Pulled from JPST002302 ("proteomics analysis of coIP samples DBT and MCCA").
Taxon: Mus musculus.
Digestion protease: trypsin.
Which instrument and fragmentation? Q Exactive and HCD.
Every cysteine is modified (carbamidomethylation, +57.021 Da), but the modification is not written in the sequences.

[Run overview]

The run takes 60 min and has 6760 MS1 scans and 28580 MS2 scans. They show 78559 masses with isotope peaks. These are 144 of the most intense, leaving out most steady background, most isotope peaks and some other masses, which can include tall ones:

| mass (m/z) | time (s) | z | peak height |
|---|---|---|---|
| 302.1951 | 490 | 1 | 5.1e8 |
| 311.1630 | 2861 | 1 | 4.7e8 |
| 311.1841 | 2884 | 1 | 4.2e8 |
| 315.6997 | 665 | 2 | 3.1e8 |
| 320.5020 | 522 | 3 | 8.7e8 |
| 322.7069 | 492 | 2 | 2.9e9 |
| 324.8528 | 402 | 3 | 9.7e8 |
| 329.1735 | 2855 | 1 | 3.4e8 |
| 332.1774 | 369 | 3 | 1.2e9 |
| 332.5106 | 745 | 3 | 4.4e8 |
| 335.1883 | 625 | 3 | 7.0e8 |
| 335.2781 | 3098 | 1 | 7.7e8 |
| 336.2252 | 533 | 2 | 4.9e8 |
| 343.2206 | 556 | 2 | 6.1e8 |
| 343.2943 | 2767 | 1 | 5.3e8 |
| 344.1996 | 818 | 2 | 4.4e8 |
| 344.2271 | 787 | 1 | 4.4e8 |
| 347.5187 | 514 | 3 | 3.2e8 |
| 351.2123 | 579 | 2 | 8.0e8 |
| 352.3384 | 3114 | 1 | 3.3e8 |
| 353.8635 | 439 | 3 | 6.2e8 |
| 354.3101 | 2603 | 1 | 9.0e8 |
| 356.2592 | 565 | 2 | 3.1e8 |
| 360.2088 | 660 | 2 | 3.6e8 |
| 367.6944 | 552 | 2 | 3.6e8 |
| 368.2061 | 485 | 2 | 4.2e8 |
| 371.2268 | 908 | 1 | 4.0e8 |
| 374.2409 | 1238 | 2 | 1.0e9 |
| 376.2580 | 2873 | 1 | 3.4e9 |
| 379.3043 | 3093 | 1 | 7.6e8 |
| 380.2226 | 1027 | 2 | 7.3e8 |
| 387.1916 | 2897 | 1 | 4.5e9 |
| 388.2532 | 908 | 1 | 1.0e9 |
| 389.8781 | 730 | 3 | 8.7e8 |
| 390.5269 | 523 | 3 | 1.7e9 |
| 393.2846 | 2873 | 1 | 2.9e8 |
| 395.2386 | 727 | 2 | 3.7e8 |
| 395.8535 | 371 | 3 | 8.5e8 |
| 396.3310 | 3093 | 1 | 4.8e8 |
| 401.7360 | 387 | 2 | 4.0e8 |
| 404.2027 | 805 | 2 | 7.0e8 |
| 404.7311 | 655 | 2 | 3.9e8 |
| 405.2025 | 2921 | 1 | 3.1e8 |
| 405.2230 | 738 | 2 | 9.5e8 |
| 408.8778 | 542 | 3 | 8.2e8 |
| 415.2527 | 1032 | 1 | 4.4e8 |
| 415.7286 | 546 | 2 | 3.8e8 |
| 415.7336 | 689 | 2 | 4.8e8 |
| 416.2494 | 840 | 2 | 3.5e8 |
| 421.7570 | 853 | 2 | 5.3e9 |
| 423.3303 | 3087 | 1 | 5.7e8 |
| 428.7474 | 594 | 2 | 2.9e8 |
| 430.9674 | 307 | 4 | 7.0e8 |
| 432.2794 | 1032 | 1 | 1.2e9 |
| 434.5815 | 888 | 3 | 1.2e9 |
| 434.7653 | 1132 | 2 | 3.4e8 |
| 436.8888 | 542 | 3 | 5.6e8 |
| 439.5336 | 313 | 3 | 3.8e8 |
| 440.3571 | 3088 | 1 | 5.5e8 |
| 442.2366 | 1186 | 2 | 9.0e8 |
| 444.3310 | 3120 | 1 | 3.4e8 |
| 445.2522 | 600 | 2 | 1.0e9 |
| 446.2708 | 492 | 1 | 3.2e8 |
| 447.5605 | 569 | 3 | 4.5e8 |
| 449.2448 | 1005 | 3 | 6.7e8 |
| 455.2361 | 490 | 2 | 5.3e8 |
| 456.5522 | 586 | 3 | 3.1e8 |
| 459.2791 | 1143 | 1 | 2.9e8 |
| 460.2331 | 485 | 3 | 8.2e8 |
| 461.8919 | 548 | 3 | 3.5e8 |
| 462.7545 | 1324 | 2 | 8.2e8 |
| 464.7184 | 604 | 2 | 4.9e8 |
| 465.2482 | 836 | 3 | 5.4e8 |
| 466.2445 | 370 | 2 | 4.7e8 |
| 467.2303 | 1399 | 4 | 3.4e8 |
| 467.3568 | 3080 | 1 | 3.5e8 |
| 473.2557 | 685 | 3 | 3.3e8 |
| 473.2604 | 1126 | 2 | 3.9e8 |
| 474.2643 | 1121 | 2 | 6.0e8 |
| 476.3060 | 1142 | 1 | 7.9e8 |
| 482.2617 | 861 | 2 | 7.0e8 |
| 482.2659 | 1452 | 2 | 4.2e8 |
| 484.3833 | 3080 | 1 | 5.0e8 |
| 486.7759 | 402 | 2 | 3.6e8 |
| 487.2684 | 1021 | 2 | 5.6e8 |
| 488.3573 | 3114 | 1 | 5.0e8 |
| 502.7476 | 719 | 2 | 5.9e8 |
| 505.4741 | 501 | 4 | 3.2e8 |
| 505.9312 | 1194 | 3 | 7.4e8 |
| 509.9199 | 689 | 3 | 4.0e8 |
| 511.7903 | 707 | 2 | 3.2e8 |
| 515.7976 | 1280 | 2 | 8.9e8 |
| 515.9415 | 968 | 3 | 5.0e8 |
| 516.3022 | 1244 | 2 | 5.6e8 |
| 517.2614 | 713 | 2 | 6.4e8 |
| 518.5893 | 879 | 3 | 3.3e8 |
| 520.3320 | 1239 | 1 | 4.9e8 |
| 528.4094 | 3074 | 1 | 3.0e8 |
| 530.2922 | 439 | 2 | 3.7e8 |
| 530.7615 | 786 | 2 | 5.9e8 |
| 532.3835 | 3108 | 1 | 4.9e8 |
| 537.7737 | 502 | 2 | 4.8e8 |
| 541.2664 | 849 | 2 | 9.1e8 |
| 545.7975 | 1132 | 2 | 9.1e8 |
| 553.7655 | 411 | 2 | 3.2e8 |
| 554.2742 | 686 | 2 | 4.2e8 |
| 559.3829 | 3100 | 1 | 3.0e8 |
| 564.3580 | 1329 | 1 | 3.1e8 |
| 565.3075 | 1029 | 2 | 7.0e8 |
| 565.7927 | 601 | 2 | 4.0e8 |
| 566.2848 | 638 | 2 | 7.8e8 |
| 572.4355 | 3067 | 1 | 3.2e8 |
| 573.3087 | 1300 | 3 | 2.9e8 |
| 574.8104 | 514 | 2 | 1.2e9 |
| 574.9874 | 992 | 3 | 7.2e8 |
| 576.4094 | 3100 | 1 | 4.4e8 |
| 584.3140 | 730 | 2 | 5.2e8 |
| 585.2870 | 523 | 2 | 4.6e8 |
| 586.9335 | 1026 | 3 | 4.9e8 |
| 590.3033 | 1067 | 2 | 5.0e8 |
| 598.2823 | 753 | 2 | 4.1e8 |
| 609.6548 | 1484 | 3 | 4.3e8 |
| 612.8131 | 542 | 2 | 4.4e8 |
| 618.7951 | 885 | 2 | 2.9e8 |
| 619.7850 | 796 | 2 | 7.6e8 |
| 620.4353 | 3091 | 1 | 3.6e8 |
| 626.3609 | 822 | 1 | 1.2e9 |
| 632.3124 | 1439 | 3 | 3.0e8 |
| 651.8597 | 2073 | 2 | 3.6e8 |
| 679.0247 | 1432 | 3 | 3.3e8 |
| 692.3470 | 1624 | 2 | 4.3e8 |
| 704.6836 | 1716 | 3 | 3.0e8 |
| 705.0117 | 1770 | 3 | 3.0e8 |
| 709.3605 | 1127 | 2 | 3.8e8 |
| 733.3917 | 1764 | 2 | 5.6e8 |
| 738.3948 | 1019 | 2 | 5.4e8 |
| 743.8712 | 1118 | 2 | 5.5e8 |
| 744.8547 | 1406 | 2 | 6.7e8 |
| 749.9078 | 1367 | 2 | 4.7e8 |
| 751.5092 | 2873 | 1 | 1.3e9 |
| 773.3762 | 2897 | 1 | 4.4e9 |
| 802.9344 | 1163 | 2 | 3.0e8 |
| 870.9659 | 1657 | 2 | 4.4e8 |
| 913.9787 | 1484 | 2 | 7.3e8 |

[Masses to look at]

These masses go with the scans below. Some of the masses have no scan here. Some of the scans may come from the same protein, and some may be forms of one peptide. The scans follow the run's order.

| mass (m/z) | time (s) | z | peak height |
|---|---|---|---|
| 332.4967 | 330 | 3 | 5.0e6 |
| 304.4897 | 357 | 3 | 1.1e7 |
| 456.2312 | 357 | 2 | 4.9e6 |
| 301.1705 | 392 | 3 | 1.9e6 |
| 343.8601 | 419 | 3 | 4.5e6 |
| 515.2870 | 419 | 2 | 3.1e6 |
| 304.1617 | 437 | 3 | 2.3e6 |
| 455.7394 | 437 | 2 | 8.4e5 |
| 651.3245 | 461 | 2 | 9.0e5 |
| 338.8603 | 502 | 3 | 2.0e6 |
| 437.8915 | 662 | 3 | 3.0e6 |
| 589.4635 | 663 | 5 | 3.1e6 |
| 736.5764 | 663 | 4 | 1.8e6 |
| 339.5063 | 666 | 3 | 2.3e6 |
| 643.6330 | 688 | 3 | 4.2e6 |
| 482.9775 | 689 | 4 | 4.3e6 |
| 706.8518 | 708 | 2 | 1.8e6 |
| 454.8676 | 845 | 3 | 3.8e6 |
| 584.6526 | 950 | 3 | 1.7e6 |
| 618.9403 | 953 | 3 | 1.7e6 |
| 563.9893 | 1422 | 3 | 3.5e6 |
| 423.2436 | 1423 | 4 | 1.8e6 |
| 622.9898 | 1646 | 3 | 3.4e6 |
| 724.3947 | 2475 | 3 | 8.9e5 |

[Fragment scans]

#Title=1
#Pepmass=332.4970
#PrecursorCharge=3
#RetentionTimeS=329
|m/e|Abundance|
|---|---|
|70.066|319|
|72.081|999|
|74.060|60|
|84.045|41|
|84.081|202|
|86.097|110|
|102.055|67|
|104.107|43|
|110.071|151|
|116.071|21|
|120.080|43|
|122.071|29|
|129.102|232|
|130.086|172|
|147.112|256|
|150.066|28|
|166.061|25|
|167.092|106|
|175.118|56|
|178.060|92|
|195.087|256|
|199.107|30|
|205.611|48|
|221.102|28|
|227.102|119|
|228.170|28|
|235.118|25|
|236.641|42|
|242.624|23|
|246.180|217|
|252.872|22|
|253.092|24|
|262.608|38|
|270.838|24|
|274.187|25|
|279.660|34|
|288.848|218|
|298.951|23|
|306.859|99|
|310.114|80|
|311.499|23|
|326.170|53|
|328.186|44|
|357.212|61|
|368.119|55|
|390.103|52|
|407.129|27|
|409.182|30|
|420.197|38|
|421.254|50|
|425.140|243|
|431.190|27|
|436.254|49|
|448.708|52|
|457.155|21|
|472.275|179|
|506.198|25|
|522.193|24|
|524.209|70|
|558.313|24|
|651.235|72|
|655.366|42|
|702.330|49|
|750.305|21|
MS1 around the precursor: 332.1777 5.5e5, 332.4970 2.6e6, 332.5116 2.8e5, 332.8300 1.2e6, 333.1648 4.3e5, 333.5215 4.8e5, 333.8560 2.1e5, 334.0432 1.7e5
Peak labels:
m/z 147.112: y1 +K
m/z 74.060: y1++
m/z 472.275: y4 +PVE
m/z 236.641: y4++
m/z 409.182: b4
m/z 524.209: b5 +D
m/z 262.608: b5++
m/z 129.102: y1-H2O
m/z 130.086: y1-NH3
m/z 357.212: y3-H2O
m/z 506.198: b5-H2O
m/z 326.170: PVE internal
m/z 70.066: imm P
m/z 72.081: imm V
m/z 84.045: imm E-H2O
m/z 84.081: imm K-NH3
m/z 102.055: imm E
m/z 110.071: imm H
Peptide call: AAHEDPVEK
ID confidence: toss-up, 50%
Close rivals: AAHEDPEVK - long shot, 30%

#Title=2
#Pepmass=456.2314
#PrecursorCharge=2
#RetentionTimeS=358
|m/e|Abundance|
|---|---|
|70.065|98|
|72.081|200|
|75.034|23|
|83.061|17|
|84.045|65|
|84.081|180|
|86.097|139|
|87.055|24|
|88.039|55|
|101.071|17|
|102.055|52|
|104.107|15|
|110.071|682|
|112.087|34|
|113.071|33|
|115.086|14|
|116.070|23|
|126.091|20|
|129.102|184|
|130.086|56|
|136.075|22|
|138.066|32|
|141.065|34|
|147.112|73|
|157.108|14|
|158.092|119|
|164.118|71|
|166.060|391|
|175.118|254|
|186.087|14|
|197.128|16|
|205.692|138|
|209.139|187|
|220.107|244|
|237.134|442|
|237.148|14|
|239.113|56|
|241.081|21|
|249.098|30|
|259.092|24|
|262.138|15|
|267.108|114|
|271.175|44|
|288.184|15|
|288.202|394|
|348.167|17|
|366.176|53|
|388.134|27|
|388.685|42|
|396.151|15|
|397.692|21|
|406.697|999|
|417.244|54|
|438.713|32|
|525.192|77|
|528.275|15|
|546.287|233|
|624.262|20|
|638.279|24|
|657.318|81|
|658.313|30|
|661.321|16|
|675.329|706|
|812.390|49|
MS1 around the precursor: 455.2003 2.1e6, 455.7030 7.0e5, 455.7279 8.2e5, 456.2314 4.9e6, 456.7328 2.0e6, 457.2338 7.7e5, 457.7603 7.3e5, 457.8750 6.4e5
Peak labels:
m/z 175.118: y1 +R
m/z 288.202: y2 +I
m/z 417.244: y3 +E
m/z 546.287: y4 +E
m/z 675.329: y5 +E
m/z 812.390: y6 +H
m/z 406.697: y6++
m/z 237.134: b2 +VH
m/z 366.176: b3 +E
m/z 624.262: b5 +EE
m/z 157.108: y1-H2O
m/z 158.092: y1-NH3
m/z 271.175: y2-NH3
m/z 528.275: y4-H2O
m/z 657.318: y5-H2O
m/z 397.692: y6-H2O++
m/z 348.167: b3-H2O
m/z 209.139: a2
m/z 239.113: HE-CO internal
m/z 241.081: EE-H2O internal
m/z 249.098: HE-H2O internal
m/z 259.092: EE internal
m/z 267.108: HE internal
m/z 388.134: EEE internal
m/z 396.151: HEE internal
m/z 525.192: HEEE internal
m/z 72.081: imm V
m/z 84.045: imm E-H2O
m/z 86.097: imm L/I
m/z 102.055: imm E
m/z 110.071: imm H
m/z 112.087: imm R-NH3
Peptide call: VHEEEIR
ID confidence: near certain, 99%

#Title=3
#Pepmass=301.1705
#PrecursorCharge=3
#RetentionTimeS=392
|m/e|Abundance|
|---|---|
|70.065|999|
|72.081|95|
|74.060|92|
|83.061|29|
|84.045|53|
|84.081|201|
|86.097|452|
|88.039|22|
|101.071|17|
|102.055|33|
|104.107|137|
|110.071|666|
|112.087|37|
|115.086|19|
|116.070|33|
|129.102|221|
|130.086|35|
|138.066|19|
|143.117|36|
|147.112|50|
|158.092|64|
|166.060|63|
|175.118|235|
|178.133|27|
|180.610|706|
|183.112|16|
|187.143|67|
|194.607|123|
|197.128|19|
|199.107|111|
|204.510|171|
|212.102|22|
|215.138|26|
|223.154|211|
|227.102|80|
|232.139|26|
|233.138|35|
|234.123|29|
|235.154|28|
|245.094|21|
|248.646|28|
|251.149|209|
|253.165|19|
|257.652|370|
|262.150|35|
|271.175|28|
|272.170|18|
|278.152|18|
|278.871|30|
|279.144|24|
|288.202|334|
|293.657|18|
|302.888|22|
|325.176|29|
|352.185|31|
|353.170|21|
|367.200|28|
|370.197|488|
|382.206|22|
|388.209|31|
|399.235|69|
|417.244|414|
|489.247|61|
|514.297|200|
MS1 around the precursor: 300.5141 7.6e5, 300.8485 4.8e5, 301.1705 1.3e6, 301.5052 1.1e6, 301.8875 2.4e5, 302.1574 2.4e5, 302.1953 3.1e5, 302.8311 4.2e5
Peak labels:
m/z 175.118: y1 +R
m/z 288.202: y2 +L
m/z 417.244: y3 +E
m/z 514.297: y4 +P
m/z 257.652: y4++
m/z 251.149: b2 +HI
m/z 388.209: b3 +H
m/z 194.607: b3++
m/z 158.092: y1-NH3
m/z 271.175: y2-NH3
m/z 399.235: y3-H2O
m/z 248.646: y4-H2O++
m/z 233.138: b2-H2O
m/z 370.197: b3-H2O
m/z 223.154: a2
m/z 199.107: PE-CO internal
m/z 227.102: PE internal
m/z 70.065: imm P
m/z 84.045: imm E-H2O
m/z 86.097: imm L/I
m/z 102.055: imm E
m/z 110.071: imm H
m/z 112.087: imm R-NH3
Peptide call: HIHPELR
ID confidence: near certain, 99%

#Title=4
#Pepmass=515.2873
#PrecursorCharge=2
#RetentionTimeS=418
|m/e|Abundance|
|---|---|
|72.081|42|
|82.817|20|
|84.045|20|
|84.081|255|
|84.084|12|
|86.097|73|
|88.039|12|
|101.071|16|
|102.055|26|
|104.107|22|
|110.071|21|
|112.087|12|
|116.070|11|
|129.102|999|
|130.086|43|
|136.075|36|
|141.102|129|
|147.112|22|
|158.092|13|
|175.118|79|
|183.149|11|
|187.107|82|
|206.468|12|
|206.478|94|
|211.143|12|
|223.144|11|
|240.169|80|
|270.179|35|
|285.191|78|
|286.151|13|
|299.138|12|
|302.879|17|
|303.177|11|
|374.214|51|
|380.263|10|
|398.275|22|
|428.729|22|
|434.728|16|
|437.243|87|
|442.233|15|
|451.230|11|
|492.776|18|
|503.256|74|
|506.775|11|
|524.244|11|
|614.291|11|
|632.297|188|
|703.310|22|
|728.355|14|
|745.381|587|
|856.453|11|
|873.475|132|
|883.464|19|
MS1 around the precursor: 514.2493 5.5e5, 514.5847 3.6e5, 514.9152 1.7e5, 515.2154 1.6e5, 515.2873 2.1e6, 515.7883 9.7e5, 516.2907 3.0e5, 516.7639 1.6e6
Peak labels:
m/z 147.112: y1 +K
m/z 632.297: y5
m/z 873.475: y7 +IK
m/z 437.243: y7++
m/z 270.179: b3 +GVI
m/z 398.275: b4 +K
m/z 883.464: b8
m/z 442.233: b8++
m/z 130.086: y1-NH3
m/z 187.107: y2-NH3
m/z 614.291: y5-H2O
m/z 856.453: y7-NH3
m/z 428.729: y7-NH3++
m/z 380.263: b4-H2O
m/z 129.102: a2
m/z 506.775: prec-NH3++
m/z 72.081: imm V
m/z 84.081: imm K-NH3
m/z 86.097: imm L/I
m/z 136.075: imm Y
Peptide call: GVIKDKYGK plus a sodium ion in place of a proton (+21.982 Da), site not determined
ID confidence: very likely, 90%

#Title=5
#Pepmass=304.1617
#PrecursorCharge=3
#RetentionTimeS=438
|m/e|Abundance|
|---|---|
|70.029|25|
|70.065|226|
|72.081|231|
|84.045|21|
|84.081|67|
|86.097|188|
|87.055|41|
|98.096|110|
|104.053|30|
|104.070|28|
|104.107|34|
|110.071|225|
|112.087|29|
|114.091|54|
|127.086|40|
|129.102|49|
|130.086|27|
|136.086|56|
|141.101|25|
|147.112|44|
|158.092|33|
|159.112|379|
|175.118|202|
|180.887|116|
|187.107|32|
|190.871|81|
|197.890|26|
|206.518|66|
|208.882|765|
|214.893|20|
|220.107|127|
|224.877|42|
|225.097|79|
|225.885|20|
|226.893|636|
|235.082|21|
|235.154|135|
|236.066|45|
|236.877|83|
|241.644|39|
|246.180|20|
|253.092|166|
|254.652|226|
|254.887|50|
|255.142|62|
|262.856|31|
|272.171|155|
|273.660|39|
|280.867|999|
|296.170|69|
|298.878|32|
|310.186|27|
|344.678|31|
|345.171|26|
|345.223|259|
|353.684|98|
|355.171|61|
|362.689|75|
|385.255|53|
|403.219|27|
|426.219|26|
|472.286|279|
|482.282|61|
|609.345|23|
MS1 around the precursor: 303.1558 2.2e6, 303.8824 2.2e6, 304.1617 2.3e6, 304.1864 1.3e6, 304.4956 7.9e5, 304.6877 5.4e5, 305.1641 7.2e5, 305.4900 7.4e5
Peak labels:
m/z 175.118: y1 +R
m/z 272.171: y2 +P
m/z 385.255: y3 +I
m/z 472.286: y4 +S
m/z 609.345: y5 +H
m/z 362.689: y6++ +D
m/z 187.107: b2 +SV
m/z 158.092: y1-NH3
m/z 255.142: y2-NH3
m/z 296.170: y5-H2O++
m/z 353.684: y6-H2O++
m/z 403.219: y7-H2O++
m/z 159.112: a2
m/z 70.065: imm P
m/z 72.081: imm V
m/z 86.097: imm L/I
m/z 110.071: imm H
m/z 112.087: imm R-NH3
Peptide call: SVDHSIPR
ID confidence: near certain, 99%

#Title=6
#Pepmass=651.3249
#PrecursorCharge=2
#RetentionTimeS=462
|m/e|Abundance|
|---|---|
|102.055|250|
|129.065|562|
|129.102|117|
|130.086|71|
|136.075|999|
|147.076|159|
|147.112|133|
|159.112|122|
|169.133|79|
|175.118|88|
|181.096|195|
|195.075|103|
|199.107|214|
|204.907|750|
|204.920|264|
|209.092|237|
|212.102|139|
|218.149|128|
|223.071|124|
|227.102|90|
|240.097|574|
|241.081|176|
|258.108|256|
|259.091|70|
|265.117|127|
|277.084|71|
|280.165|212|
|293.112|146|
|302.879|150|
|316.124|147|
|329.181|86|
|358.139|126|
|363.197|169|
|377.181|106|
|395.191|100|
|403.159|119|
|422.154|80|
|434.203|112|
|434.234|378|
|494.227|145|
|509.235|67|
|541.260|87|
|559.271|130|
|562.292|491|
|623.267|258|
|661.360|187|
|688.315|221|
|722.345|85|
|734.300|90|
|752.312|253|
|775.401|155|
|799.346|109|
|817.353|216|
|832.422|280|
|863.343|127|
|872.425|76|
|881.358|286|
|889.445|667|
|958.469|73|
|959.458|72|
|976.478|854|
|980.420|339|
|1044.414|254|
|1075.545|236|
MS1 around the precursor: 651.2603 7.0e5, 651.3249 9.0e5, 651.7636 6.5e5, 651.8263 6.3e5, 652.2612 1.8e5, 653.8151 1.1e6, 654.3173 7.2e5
Peak labels:
m/z 175.118: y1 +R
m/z 363.197: y3 +TS
m/z 434.234: y4 +A
m/z 562.292: y5 +Q
m/z 661.360: y6 +V
m/z 775.401: y7 +N
m/z 832.422: y8 +G
m/z 889.445: y9 +G
m/z 976.478: y10 +S
m/z 1075.545: y11 +V
m/z 227.102: b2 +EP
m/z 872.425: y9-NH3
m/z 958.469: y10-H2O
m/z 959.458: y10-NH3
m/z 209.092: b2-H2O
m/z 395.191: b4-H2O
m/z 509.235: b6-H2O
m/z 722.345: b8-H2O
m/z 102.055: a1
m/z 199.107: a2
m/z 316.124: SGGN internal
Peptide call: EPVSGGNVQATSR
ID confidence: near certain, 99%
Probable co-eluting peptide: EQYEEEM(ox)EAK [z=2] - y1 147.112, y2 218.149, b2 258.108, y4 494.227, y5 623.267, y6 752.312, y7 881.358, y8 1044.414

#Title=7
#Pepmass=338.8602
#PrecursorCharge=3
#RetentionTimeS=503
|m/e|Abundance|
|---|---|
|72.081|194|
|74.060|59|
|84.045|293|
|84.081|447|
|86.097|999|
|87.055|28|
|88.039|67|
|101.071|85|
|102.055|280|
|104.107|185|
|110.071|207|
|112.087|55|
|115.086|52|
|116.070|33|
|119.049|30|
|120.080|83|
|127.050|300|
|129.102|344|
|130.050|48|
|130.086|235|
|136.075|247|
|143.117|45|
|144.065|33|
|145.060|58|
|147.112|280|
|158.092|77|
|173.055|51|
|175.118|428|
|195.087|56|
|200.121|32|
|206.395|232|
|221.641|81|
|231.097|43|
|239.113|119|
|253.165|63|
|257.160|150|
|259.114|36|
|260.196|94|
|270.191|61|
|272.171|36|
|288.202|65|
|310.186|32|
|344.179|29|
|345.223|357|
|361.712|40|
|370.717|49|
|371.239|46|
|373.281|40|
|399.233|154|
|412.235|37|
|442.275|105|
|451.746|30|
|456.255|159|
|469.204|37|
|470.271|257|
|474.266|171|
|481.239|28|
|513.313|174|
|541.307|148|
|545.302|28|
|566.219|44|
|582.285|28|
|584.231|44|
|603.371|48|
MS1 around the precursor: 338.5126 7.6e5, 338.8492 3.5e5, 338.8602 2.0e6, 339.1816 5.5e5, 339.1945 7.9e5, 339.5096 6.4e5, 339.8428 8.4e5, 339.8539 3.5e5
Peak labels:
m/z 175.118: y1 +R
m/z 288.202: y2 +L
m/z 345.223: y3 +G
m/z 474.266: y4 +E
m/z 545.302: y5 +A
m/z 270.191: b2 +LR
m/z 399.233: b3 +E
m/z 200.121: b3++
m/z 470.271: b4 +A
m/z 541.307: b5 +A
m/z 158.092: y1-NH3
m/z 456.255: y4-H2O
m/z 253.165: b2-NH3
m/z 371.239: a3
m/z 442.275: a4
m/z 513.313: a5
m/z 84.045: imm E-H2O
m/z 86.097: imm L/I
m/z 102.055: imm E
m/z 112.087: imm R-NH3
Peptide call: LREAAEGLR
ID confidence: near certain, 99%

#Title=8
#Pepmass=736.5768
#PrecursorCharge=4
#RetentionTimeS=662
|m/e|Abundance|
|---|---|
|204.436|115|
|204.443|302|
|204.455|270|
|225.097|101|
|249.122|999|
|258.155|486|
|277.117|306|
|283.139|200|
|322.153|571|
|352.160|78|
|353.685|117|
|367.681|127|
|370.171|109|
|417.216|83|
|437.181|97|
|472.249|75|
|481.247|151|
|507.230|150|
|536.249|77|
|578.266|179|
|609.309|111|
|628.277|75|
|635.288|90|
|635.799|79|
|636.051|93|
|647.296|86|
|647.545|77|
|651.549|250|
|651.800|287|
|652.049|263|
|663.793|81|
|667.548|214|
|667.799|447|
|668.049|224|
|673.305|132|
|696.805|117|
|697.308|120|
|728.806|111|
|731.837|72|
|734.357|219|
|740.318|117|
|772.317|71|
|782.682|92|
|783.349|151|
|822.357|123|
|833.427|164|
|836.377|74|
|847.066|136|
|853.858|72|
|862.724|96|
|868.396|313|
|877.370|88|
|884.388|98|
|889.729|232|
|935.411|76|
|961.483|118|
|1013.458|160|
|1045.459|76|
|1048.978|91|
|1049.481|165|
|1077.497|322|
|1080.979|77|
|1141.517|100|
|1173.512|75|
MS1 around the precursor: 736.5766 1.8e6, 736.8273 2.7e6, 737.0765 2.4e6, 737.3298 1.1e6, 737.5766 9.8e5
Peak labels:
m/z 322.153: y2 +M(ox)R
m/z 437.181: y3 +D
m/z 536.249: y4 +V
m/z 673.305: y5 +H
m/z 728.806: y11++
m/z 772.317: y12++ +S
m/z 853.858: y13++ +Y
m/z 1045.459: y17++
m/z 697.308: y17+++
m/z 1080.979: y18++ +A
m/z 889.729: y23+++
m/z 667.548: y23++++
m/z 277.117: b2 +FE
m/z 783.349: b7
m/z 836.377: b22+++
m/z 258.155: y2-CH4SO
m/z 472.249: y4-CH4SO
m/z 609.309: y5-CH4SO
m/z 696.805: y11-CH4SO++
m/z 740.318: y12-CH4SO++
m/z 1013.458: y17-CH4SO++
m/z 1048.978: y18-CH4SO++
m/z 628.277: b6-H2O
m/z 249.122: a2
m/z 283.139: PGQ internal
m/z 352.160: HVD internal
m/z 370.171: PGQS internal
m/z 507.230: PGQSH internal
m/z 578.266: PGQSHA internal
m/z 667.799: y23++++ isotope
m/z 668.049: y23++++ 2nd isotope
m/z 1049.481: y18-CH4SO++ isotope
Peptide call: FEPGQSHAGVVQYSHNQM(ox)QEHVDM(ox)R
ID confidence: very likely, 90%

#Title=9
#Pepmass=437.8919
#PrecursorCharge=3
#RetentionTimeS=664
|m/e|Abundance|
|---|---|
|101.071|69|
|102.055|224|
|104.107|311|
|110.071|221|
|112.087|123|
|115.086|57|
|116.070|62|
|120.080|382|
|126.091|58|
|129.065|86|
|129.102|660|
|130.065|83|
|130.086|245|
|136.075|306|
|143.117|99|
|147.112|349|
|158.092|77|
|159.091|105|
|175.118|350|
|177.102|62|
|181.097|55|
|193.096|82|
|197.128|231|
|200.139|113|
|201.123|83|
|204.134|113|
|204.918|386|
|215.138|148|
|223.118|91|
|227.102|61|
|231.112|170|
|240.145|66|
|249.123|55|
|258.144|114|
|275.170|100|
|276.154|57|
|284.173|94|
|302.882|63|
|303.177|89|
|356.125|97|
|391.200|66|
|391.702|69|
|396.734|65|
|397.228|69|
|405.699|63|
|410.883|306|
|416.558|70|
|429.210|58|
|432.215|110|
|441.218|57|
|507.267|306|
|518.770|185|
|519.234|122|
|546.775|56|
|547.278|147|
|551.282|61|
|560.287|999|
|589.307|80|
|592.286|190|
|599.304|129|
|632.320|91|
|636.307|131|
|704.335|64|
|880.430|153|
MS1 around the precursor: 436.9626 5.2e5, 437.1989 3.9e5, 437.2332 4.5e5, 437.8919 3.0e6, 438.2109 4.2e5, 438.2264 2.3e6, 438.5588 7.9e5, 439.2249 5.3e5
Peak labels:
m/z 175.118: y1 +R
m/z 303.177: y2 +Q
m/z 507.267: y4 +GF
m/z 636.307: y5 +E
m/z 880.430: y7 +PF
m/z 518.770: y8++ +R
m/z 592.286: y9++ +M(ox)
m/z 158.092: y1-NH3
m/z 560.287: y9-CH4SO++
m/z 416.558: prec-CH4SO+++
m/z 432.215: prec-NH3+++
m/z 101.071: imm Q
m/z 102.055: imm E
m/z 112.087: imm R-NH3
m/z 120.080: imm F
Peptide call: KM(ox)RPFEGFQR
ID confidence: near certain, 99%

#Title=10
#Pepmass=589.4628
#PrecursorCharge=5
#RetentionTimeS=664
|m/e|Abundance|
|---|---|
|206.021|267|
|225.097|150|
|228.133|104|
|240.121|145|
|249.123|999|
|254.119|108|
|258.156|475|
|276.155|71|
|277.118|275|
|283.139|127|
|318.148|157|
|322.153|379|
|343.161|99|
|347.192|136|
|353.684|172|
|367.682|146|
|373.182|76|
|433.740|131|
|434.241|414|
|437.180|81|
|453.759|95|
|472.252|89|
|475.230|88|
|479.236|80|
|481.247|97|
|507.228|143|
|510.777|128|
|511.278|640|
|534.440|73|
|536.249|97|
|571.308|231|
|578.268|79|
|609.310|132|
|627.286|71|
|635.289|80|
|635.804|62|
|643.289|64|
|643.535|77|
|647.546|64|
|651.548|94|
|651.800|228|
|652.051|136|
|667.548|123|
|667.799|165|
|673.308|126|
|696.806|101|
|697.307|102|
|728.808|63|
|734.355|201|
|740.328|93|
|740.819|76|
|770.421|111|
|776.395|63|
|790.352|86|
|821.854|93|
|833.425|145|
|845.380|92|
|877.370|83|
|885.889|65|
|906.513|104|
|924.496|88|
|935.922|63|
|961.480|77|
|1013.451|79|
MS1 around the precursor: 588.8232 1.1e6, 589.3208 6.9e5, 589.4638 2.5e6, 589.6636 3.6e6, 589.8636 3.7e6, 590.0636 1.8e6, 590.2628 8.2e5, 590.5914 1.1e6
The same neutral mass as scan 8, at another charge and at about the same time. Shared peaks include scan 8's b2, y2, y3, y4, y5, y11++ and y17+++.
Peak labels:
m/z 322.153: y2 +M(ox)R
m/z 437.180: y3 +D
m/z 536.249: y4 +V
m/z 673.308: y5 +H
m/z 728.808: y11++
m/z 697.307: y17+++
m/z 277.118: b2 +FE
m/z 258.156: y2-CH4SO
m/z 373.182: y3-CH4SO
m/z 472.252: y4-CH4SO
m/z 609.310: y5-CH4SO
m/z 1013.451: y8-CH4SO
m/z 696.806: y11-CH4SO++
m/z 249.123: a2
m/z 228.133: AGV internal
m/z 283.139: PGQ internal
m/z 507.228: PGQSH internal
m/z 578.268: PGQSHA internal
Peptide call: FEPGQSHAGVVQYSHNQM(ox)QEHVDM(ox)R
ID confidence: very likely, 90%

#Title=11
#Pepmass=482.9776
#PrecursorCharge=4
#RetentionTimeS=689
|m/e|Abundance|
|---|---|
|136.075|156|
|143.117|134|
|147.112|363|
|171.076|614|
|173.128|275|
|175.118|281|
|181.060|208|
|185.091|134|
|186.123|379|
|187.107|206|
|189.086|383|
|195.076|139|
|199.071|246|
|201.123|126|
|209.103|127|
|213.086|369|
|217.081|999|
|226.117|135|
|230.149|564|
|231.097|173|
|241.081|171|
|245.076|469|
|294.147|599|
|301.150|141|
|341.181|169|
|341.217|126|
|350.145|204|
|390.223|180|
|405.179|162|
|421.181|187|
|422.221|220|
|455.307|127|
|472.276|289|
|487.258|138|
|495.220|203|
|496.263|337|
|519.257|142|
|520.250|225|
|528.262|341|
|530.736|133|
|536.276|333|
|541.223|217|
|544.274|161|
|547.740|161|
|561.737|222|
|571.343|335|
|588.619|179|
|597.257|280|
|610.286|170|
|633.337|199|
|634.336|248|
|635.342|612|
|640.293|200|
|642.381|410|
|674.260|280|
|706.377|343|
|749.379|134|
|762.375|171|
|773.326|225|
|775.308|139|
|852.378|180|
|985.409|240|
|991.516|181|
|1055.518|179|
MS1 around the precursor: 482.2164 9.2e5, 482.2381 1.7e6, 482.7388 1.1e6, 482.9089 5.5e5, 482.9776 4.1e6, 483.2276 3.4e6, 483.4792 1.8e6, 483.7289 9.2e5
Peak labels:
m/z 147.112: y1 +K
m/z 294.147: y2 +M(ox)
m/z 536.276: y4 +LE
m/z 635.342: y5 +V
m/z 706.377: y6 +A
m/z 422.221: y7++ +H
m/z 1055.518: y9 +PD
m/z 528.262: y9++
m/z 217.081: b2 +TD
m/z 775.308: b7
m/z 230.149: y2-CH4SO
m/z 405.179: y3-H2O
m/z 472.276: y4-CH4SO
m/z 571.343: y5-CH4SO
m/z 642.381: y6-CH4SO
m/z 390.223: y7-CH4SO++
m/z 991.516: y9-CH4SO
m/z 496.263: y9-CH4SO++
m/z 199.071: b2-H2O
m/z 189.086: a2
m/z 301.150: GKD internal
m/z 350.145: PDH internal
m/z 421.181: PDHA internal
m/z 520.250: PDHAV internal
m/z 633.337: PDHAVL internal
Peptide call: TDEEGKDVPDHAVLEM(ox)K
ID confidence: near certain, 99%

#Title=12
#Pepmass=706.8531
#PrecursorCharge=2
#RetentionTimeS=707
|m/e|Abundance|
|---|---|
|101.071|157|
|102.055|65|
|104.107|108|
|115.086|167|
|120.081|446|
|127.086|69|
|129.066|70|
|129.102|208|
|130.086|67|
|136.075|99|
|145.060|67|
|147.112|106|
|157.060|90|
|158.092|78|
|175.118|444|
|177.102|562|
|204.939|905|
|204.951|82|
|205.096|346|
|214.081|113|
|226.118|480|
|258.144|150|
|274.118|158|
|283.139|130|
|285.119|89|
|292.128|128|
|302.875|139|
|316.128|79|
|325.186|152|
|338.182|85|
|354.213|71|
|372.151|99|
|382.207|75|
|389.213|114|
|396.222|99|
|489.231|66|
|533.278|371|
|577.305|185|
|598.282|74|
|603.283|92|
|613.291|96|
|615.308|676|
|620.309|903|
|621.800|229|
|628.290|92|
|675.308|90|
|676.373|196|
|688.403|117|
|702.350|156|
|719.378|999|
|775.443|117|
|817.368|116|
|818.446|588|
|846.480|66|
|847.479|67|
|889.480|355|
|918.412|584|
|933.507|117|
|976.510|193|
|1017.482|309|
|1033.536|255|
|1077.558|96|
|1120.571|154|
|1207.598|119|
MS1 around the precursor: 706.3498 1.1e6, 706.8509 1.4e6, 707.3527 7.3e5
Peak labels:
m/z 147.112: y1 +K
m/z 389.213: y3 +NQ
m/z 615.308: y5 +PE
m/z 817.368: y7 +SD
m/z 918.412: y8 +T
m/z 1017.482: y9 +V
m/z 621.800: y11++ +PQ
m/z 396.222: b4
m/z 129.102: y1-H2O
m/z 130.086: y1-NH3
m/z 258.144: y2-NH3
m/z 598.282: y5-NH3
m/z 613.291: y11-NH3++
m/z 101.071: imm Q
m/z 102.055: imm E
Peptide call: LGPQVTSDPENQK
ID confidence: near certain, 99%

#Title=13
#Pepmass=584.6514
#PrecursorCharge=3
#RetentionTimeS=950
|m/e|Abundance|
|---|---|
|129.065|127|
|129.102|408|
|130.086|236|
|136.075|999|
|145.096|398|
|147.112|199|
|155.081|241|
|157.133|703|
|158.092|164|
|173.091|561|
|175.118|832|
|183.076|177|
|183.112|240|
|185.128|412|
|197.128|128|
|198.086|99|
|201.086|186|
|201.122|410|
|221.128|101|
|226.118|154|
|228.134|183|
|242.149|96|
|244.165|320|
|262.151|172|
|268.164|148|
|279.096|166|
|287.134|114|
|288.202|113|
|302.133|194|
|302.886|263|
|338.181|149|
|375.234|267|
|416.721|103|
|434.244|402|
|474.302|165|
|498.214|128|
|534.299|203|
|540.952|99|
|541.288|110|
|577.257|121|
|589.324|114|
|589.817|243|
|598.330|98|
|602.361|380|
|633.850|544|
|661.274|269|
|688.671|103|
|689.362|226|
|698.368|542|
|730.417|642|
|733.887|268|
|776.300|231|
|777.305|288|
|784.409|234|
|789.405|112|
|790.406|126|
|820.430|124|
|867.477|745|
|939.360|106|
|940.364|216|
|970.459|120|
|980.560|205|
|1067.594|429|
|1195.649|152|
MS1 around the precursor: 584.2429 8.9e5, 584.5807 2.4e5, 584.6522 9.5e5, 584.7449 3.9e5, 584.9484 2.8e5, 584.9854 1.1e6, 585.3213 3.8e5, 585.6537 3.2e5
Peak labels:
m/z 175.118: y1 +R
m/z 262.151: y2 +S
m/z 375.234: y3 +L
m/z 474.302: y4 +V
m/z 602.361: y5 +Q
m/z 730.417: y6 +Q
m/z 867.477: y7 +H
m/z 434.244: y7++
m/z 980.560: y8 +L
m/z 1067.594: y9 +S
m/z 534.299: y9++
m/z 1195.649: y10 +Q
m/z 598.330: y10++
m/z 633.850: y11++ +A
m/z 698.368: y12++ +E
m/z 733.887: y13++ +A
m/z 784.409: y14++ +T
m/z 185.128: b2 +LA
m/z 689.362: b13++
m/z 158.092: y1-NH3
m/z 589.324: y10-H2O++
m/z 589.817: y10-NH3++
m/z 268.164: b3-H2O
m/z 157.133: a2
m/z 145.096: AT-CO internal
m/z 155.081: AT-H2O internal
m/z 173.091: AT internal
m/z 183.076: AE-H2O internal
m/z 183.112: SL-H2O internal
m/z 201.086: AE internal
m/z 201.122: SL internal
m/z 228.134: QV internal
m/z 287.134: AQS internal
m/z 302.133: TAE internal
m/z 338.181: SLH internal
Peptide call: LATAEAQSLHQQVLSR
ID confidence: near certain, 99%

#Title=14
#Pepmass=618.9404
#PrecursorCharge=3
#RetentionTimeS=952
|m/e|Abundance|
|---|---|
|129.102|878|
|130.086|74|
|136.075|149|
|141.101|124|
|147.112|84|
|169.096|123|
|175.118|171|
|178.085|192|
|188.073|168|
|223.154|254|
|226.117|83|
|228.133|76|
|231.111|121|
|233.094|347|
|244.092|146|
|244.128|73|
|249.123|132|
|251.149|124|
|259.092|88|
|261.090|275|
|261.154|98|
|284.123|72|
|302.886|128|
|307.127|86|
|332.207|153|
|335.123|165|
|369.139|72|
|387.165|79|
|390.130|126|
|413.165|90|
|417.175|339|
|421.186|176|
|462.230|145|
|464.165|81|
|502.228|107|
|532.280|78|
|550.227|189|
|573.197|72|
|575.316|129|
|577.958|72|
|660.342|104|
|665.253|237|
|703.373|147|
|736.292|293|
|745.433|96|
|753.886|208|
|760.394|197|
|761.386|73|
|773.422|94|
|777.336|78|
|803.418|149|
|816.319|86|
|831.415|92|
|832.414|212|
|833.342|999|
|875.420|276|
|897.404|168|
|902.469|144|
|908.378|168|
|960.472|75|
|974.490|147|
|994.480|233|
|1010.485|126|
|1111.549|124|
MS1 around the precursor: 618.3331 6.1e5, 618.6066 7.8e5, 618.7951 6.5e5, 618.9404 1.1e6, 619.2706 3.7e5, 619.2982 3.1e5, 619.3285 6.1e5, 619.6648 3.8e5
Peak labels: no ion series assigned
Peptide call: unassigned

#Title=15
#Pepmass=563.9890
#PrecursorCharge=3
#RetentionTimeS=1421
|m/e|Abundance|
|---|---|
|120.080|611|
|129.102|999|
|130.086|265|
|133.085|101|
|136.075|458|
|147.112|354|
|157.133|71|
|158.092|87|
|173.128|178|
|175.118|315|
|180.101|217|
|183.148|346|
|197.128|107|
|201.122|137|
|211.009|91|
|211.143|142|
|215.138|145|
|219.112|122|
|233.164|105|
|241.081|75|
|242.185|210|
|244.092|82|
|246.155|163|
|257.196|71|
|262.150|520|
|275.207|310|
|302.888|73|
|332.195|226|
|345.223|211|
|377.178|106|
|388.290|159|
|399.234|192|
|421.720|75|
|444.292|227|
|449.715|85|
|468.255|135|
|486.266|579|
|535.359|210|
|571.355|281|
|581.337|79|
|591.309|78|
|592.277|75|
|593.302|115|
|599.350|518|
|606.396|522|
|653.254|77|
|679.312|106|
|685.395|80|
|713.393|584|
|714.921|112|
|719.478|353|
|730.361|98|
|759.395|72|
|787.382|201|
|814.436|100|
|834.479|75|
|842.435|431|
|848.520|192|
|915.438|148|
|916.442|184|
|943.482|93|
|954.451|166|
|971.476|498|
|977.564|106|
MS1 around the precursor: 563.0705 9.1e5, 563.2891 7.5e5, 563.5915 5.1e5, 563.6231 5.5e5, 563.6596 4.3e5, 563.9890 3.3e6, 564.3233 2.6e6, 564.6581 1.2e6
Peak labels:
m/z 147.112: y1 +K
m/z 275.207: y2 +K
m/z 388.290: y3 +L
m/z 535.359: y4 +F
m/z 606.396: y5 +A
m/z 719.478: y6 +I
m/z 848.520: y7 +E
m/z 977.564: y8 +E
m/z 399.234: b3 +RIE
m/z 486.266: b4 +S
m/z 599.350: b5 +L
m/z 713.393: b6 +N
m/z 842.435: b7 +E
m/z 421.720: b7++
m/z 971.476: b8 +E
m/z 129.102: y1-H2O
m/z 130.086: y1-NH3
m/z 257.196: y2-H2O
m/z 468.255: b4-H2O
m/z 581.337: b5-H2O
m/z 954.451: b8-NH3
m/z 571.355: a5
m/z 685.395: a6
m/z 814.436: a7
m/z 943.482: a8
m/z 173.128: SL-CO internal
m/z 201.122: SL internal
m/z 219.112: AF internal
m/z 242.185: LK internal
m/z 244.092: NE internal
m/z 332.195: IAF internal
m/z 120.080: imm F
Peptide call: RIESLNEEIAFLKK
ID confidence: near certain, 99%

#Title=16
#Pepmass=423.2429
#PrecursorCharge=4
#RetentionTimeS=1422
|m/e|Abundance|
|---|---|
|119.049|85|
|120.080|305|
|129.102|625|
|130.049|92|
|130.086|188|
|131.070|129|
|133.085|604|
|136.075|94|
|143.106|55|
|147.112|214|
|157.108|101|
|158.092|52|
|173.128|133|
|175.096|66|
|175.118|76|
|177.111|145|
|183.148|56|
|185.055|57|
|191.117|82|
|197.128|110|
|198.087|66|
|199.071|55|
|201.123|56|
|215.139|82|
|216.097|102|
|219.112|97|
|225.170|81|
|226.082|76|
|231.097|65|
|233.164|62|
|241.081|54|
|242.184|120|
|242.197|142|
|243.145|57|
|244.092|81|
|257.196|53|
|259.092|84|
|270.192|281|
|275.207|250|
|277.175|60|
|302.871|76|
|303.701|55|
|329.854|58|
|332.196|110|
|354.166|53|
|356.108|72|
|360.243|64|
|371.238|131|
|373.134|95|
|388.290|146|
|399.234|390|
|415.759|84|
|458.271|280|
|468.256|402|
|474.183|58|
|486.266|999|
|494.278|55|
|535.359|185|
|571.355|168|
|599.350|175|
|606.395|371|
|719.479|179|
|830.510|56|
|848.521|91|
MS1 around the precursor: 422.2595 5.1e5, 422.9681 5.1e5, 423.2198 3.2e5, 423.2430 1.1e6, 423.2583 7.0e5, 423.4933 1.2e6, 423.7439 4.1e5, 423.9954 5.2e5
The same neutral mass as scan 15, in a different charge state and at about the same time. The peaks in common include that scan's b5, y1, y2, y3, y4, y5, y6 and y7.
Peak labels:
m/z 147.112: y1 +K
m/z 275.207: y2 +K
m/z 388.290: y3 +L
m/z 535.359: y4 +F
m/z 606.395: y5 +A
m/z 303.701: y5++
m/z 719.479: y6 +I
m/z 360.243: y6++
m/z 848.521: y7 +E
m/z 270.192: b2 +RI
m/z 399.234: b3 +E
m/z 486.266: b4 +S
m/z 599.350: b5 +L
m/z 129.102: y1-H2O
m/z 130.086: y1-NH3
m/z 257.196: y2-H2O
m/z 830.510: y7-H2O
m/z 415.759: y7-H2O++
m/z 191.117: b3-H2O++
m/z 468.256: b4-H2O
m/z 242.197: a2
m/z 371.238: a3
m/z 458.271: a4
m/z 571.355: a5
m/z 173.128: SL-CO internal
m/z 201.123: SL internal
m/z 216.097: NE-CO internal
m/z 219.112: AF internal
m/z 226.082: NE-H2O internal
m/z 231.097: EE-CO internal
m/z 241.081: EE-H2O internal
m/z 242.184: LK internal
m/z 244.092: NE internal
m/z 259.092: EE internal
m/z 332.196: IAF internal
m/z 373.134: NEE internal
m/z 120.080: imm F
Peptide call: RIESLNEEIAFLKK
ID confidence: near certain, 99%

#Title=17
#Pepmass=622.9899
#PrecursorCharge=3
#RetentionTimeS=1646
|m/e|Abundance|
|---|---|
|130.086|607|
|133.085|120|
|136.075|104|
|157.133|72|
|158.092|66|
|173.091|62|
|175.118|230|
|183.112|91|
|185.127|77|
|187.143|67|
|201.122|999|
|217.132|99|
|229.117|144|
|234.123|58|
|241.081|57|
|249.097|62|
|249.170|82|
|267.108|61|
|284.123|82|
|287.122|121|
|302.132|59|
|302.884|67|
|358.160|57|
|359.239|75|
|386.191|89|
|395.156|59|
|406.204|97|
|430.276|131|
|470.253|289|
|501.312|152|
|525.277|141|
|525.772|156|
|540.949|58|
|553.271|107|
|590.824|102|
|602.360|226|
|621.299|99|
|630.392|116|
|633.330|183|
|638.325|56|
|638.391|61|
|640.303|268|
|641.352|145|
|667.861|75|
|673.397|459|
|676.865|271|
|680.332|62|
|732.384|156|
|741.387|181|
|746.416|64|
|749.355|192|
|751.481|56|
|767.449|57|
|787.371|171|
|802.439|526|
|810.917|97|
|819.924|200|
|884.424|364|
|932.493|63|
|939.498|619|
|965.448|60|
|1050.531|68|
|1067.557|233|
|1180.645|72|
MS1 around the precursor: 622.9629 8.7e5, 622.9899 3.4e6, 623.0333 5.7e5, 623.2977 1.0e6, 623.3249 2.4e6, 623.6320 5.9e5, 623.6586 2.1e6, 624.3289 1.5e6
Peak labels:
m/z 175.118: y1 +R
m/z 359.239: y3 +LA
m/z 802.439: y7
m/z 939.498: y8 +H
m/z 470.253: y8++
m/z 1067.557: y9 +Q
m/z 1180.645: y10 +L
m/z 590.824: y10++
m/z 676.865: y12++ +TA
m/z 810.917: b15++
m/z 158.092: y1-NH3
m/z 1050.531: y9-NH3
m/z 525.277: y9-H2O++
m/z 525.772: y9-NH3++
m/z 667.861: y12-H2O++
m/z 358.160: EDL internal
Peptide call: LGDLDTALQHAKEDLAR selected as M+1
ID confidence: toss-up, 55%
Close rivals: LGDLDTALHQAKEDLAR selected as M+1 - long shot, 15%

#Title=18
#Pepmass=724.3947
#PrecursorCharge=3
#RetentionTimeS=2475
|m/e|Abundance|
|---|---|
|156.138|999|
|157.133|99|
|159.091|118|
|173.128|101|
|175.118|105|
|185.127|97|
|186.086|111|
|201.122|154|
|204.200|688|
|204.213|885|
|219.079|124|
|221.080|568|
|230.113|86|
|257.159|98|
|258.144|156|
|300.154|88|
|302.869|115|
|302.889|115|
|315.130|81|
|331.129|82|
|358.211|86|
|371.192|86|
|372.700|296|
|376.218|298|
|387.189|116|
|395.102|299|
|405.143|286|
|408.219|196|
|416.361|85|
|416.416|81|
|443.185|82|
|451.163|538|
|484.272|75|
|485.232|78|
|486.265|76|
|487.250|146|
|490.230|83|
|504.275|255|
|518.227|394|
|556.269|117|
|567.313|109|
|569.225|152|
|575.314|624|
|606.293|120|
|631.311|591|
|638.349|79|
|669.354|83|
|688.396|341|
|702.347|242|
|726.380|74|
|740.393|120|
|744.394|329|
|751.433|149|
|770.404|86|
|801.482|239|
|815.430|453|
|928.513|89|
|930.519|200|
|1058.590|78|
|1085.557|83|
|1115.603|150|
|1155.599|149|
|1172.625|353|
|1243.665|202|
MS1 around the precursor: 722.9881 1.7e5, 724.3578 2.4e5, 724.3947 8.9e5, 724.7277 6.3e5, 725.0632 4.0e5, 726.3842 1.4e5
Peak labels:
m/z 376.218: y3 +TQK
m/z 504.275: y4 +Q
m/z 575.314: y5 +A
m/z 688.396: y6 +L
m/z 801.482: y7 +L
m/z 930.519: y8 +E
m/z 1058.590: y9 +Q
m/z 1115.603: y10 +G
m/z 1172.625: y11 +G
m/z 1243.665: y12 +A
m/z 219.079: b2 +M(ox)A
m/z 405.143: b4 +DA
m/z 518.227: b5 +I
m/z 631.311: b6 +I
m/z 744.394: b7 +L
m/z 815.430: b8 +A
m/z 928.513: b9 +I
m/z 257.159: y2-H2O
m/z 258.144: y2-NH3
m/z 358.211: y3-H2O
m/z 486.265: y4-H2O
m/z 487.250: y4-NH3
m/z 1155.599: y11-NH3
m/z 567.313: b6-CH4SO
m/z 726.380: b7-H2O
m/z 751.433: b8-CH4SO
m/z 490.230: a5
m/z 157.133: AI-CO internal
m/z 185.127: AI internal
m/z 186.086: GQ internal
m/z 230.113: QT internal
m/z 300.154: DAI internal
m/z 315.130: GQE internal
m/z 371.192: QEL internal
m/z 484.272: QELL internal
Peptide call: M(ox)ADAIILAIAGGQELLAQTQK
ID confidence: near certain, 99%

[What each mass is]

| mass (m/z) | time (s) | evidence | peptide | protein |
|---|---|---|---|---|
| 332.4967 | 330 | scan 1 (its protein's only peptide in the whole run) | AAHEDPVEK (uncertain) | Sbsn, if the peptide is right (rests on one peptide) |
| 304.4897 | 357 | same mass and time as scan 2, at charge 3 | VHEEEIR | Des |
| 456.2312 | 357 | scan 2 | VHEEEIR | Des |
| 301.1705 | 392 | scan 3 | HIHPELR | Xirp1 (or a close relative) |
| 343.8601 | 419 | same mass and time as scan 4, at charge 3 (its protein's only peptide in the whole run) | GVIKDKYGK with a sodium ion in place of a proton (+21.982 Da); the site is not settled | Eno2 (rests on one peptide) |
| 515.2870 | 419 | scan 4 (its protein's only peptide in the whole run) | GVIKDKYGK and a sodium ion in place of a proton (+21.982 Da), position not fixed by the fragments | Eno2 (rests on one peptide) |
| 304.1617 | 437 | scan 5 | SVDHSIPR | Svil |
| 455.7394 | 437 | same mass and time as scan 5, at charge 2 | SVDHSIPR | Svil |
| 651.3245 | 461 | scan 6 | EPVSGGNVQATSR | Xirp1 |
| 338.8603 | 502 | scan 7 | LREAAEGLR | Tln2 (or a close relative) |
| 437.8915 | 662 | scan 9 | KM(ox)RPFEGFQR | Hnrnpul1 |
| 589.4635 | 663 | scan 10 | FEPGQSHAGVVQYSHNQM(ox)QEHVDM(ox)R | Col6a1 |
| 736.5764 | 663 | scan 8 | FEPGQSHAGVVQYSHNQM(ox)QEHVDM(ox)R | Col6a1 |
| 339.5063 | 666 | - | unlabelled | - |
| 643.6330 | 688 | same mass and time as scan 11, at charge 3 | TDEEGKDVPDHAVLEM(ox)K | Hnrnpul1 |
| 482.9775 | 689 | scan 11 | TDEEGKDVPDHAVLEM(ox)K | Hnrnpul1 |
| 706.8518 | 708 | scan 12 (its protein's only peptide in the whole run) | LGPQVTSDPENQK | Sorbs1 (rests on one peptide) |
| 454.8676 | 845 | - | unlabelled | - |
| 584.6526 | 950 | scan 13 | LATAEAQSLHQQVLSR | Xirp1 |
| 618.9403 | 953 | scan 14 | unlabelled | - |
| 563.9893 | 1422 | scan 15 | RIESLNEEIAFLKK | Des |
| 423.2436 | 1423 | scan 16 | RIESLNEEIAFLKK | Des |
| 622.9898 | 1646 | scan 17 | LGDLDTALQHAKEDLAR selected as M+1 (uncertain) | - |
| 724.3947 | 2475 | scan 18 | M(ox)ADAIILAIAGGQELLAQTQK | Sec31a |

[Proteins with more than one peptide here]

- Scans 2, 15 and 16: 2 peptides of Desmin (Des, P31001). These scans cover residues 227-247 of its 469 residues.
- Scans 3, 6 and 13: 3 peptides of Xin actin-binding repeat-containing protein 1 (Xirp1, O70373). These scans cover residues 60-66, 116-128 and 1064-1079 of its 1129 residues. 1 of the peptides could also come from a close relative.
- Scans 9 and 11: 2 peptides of Heterogeneous nuclear ribonucleoprotein U-like protein 1 (Hnrnpul1, Q8VDM6). These scans cover residues 518-527 and 547-563 of its 859 residues.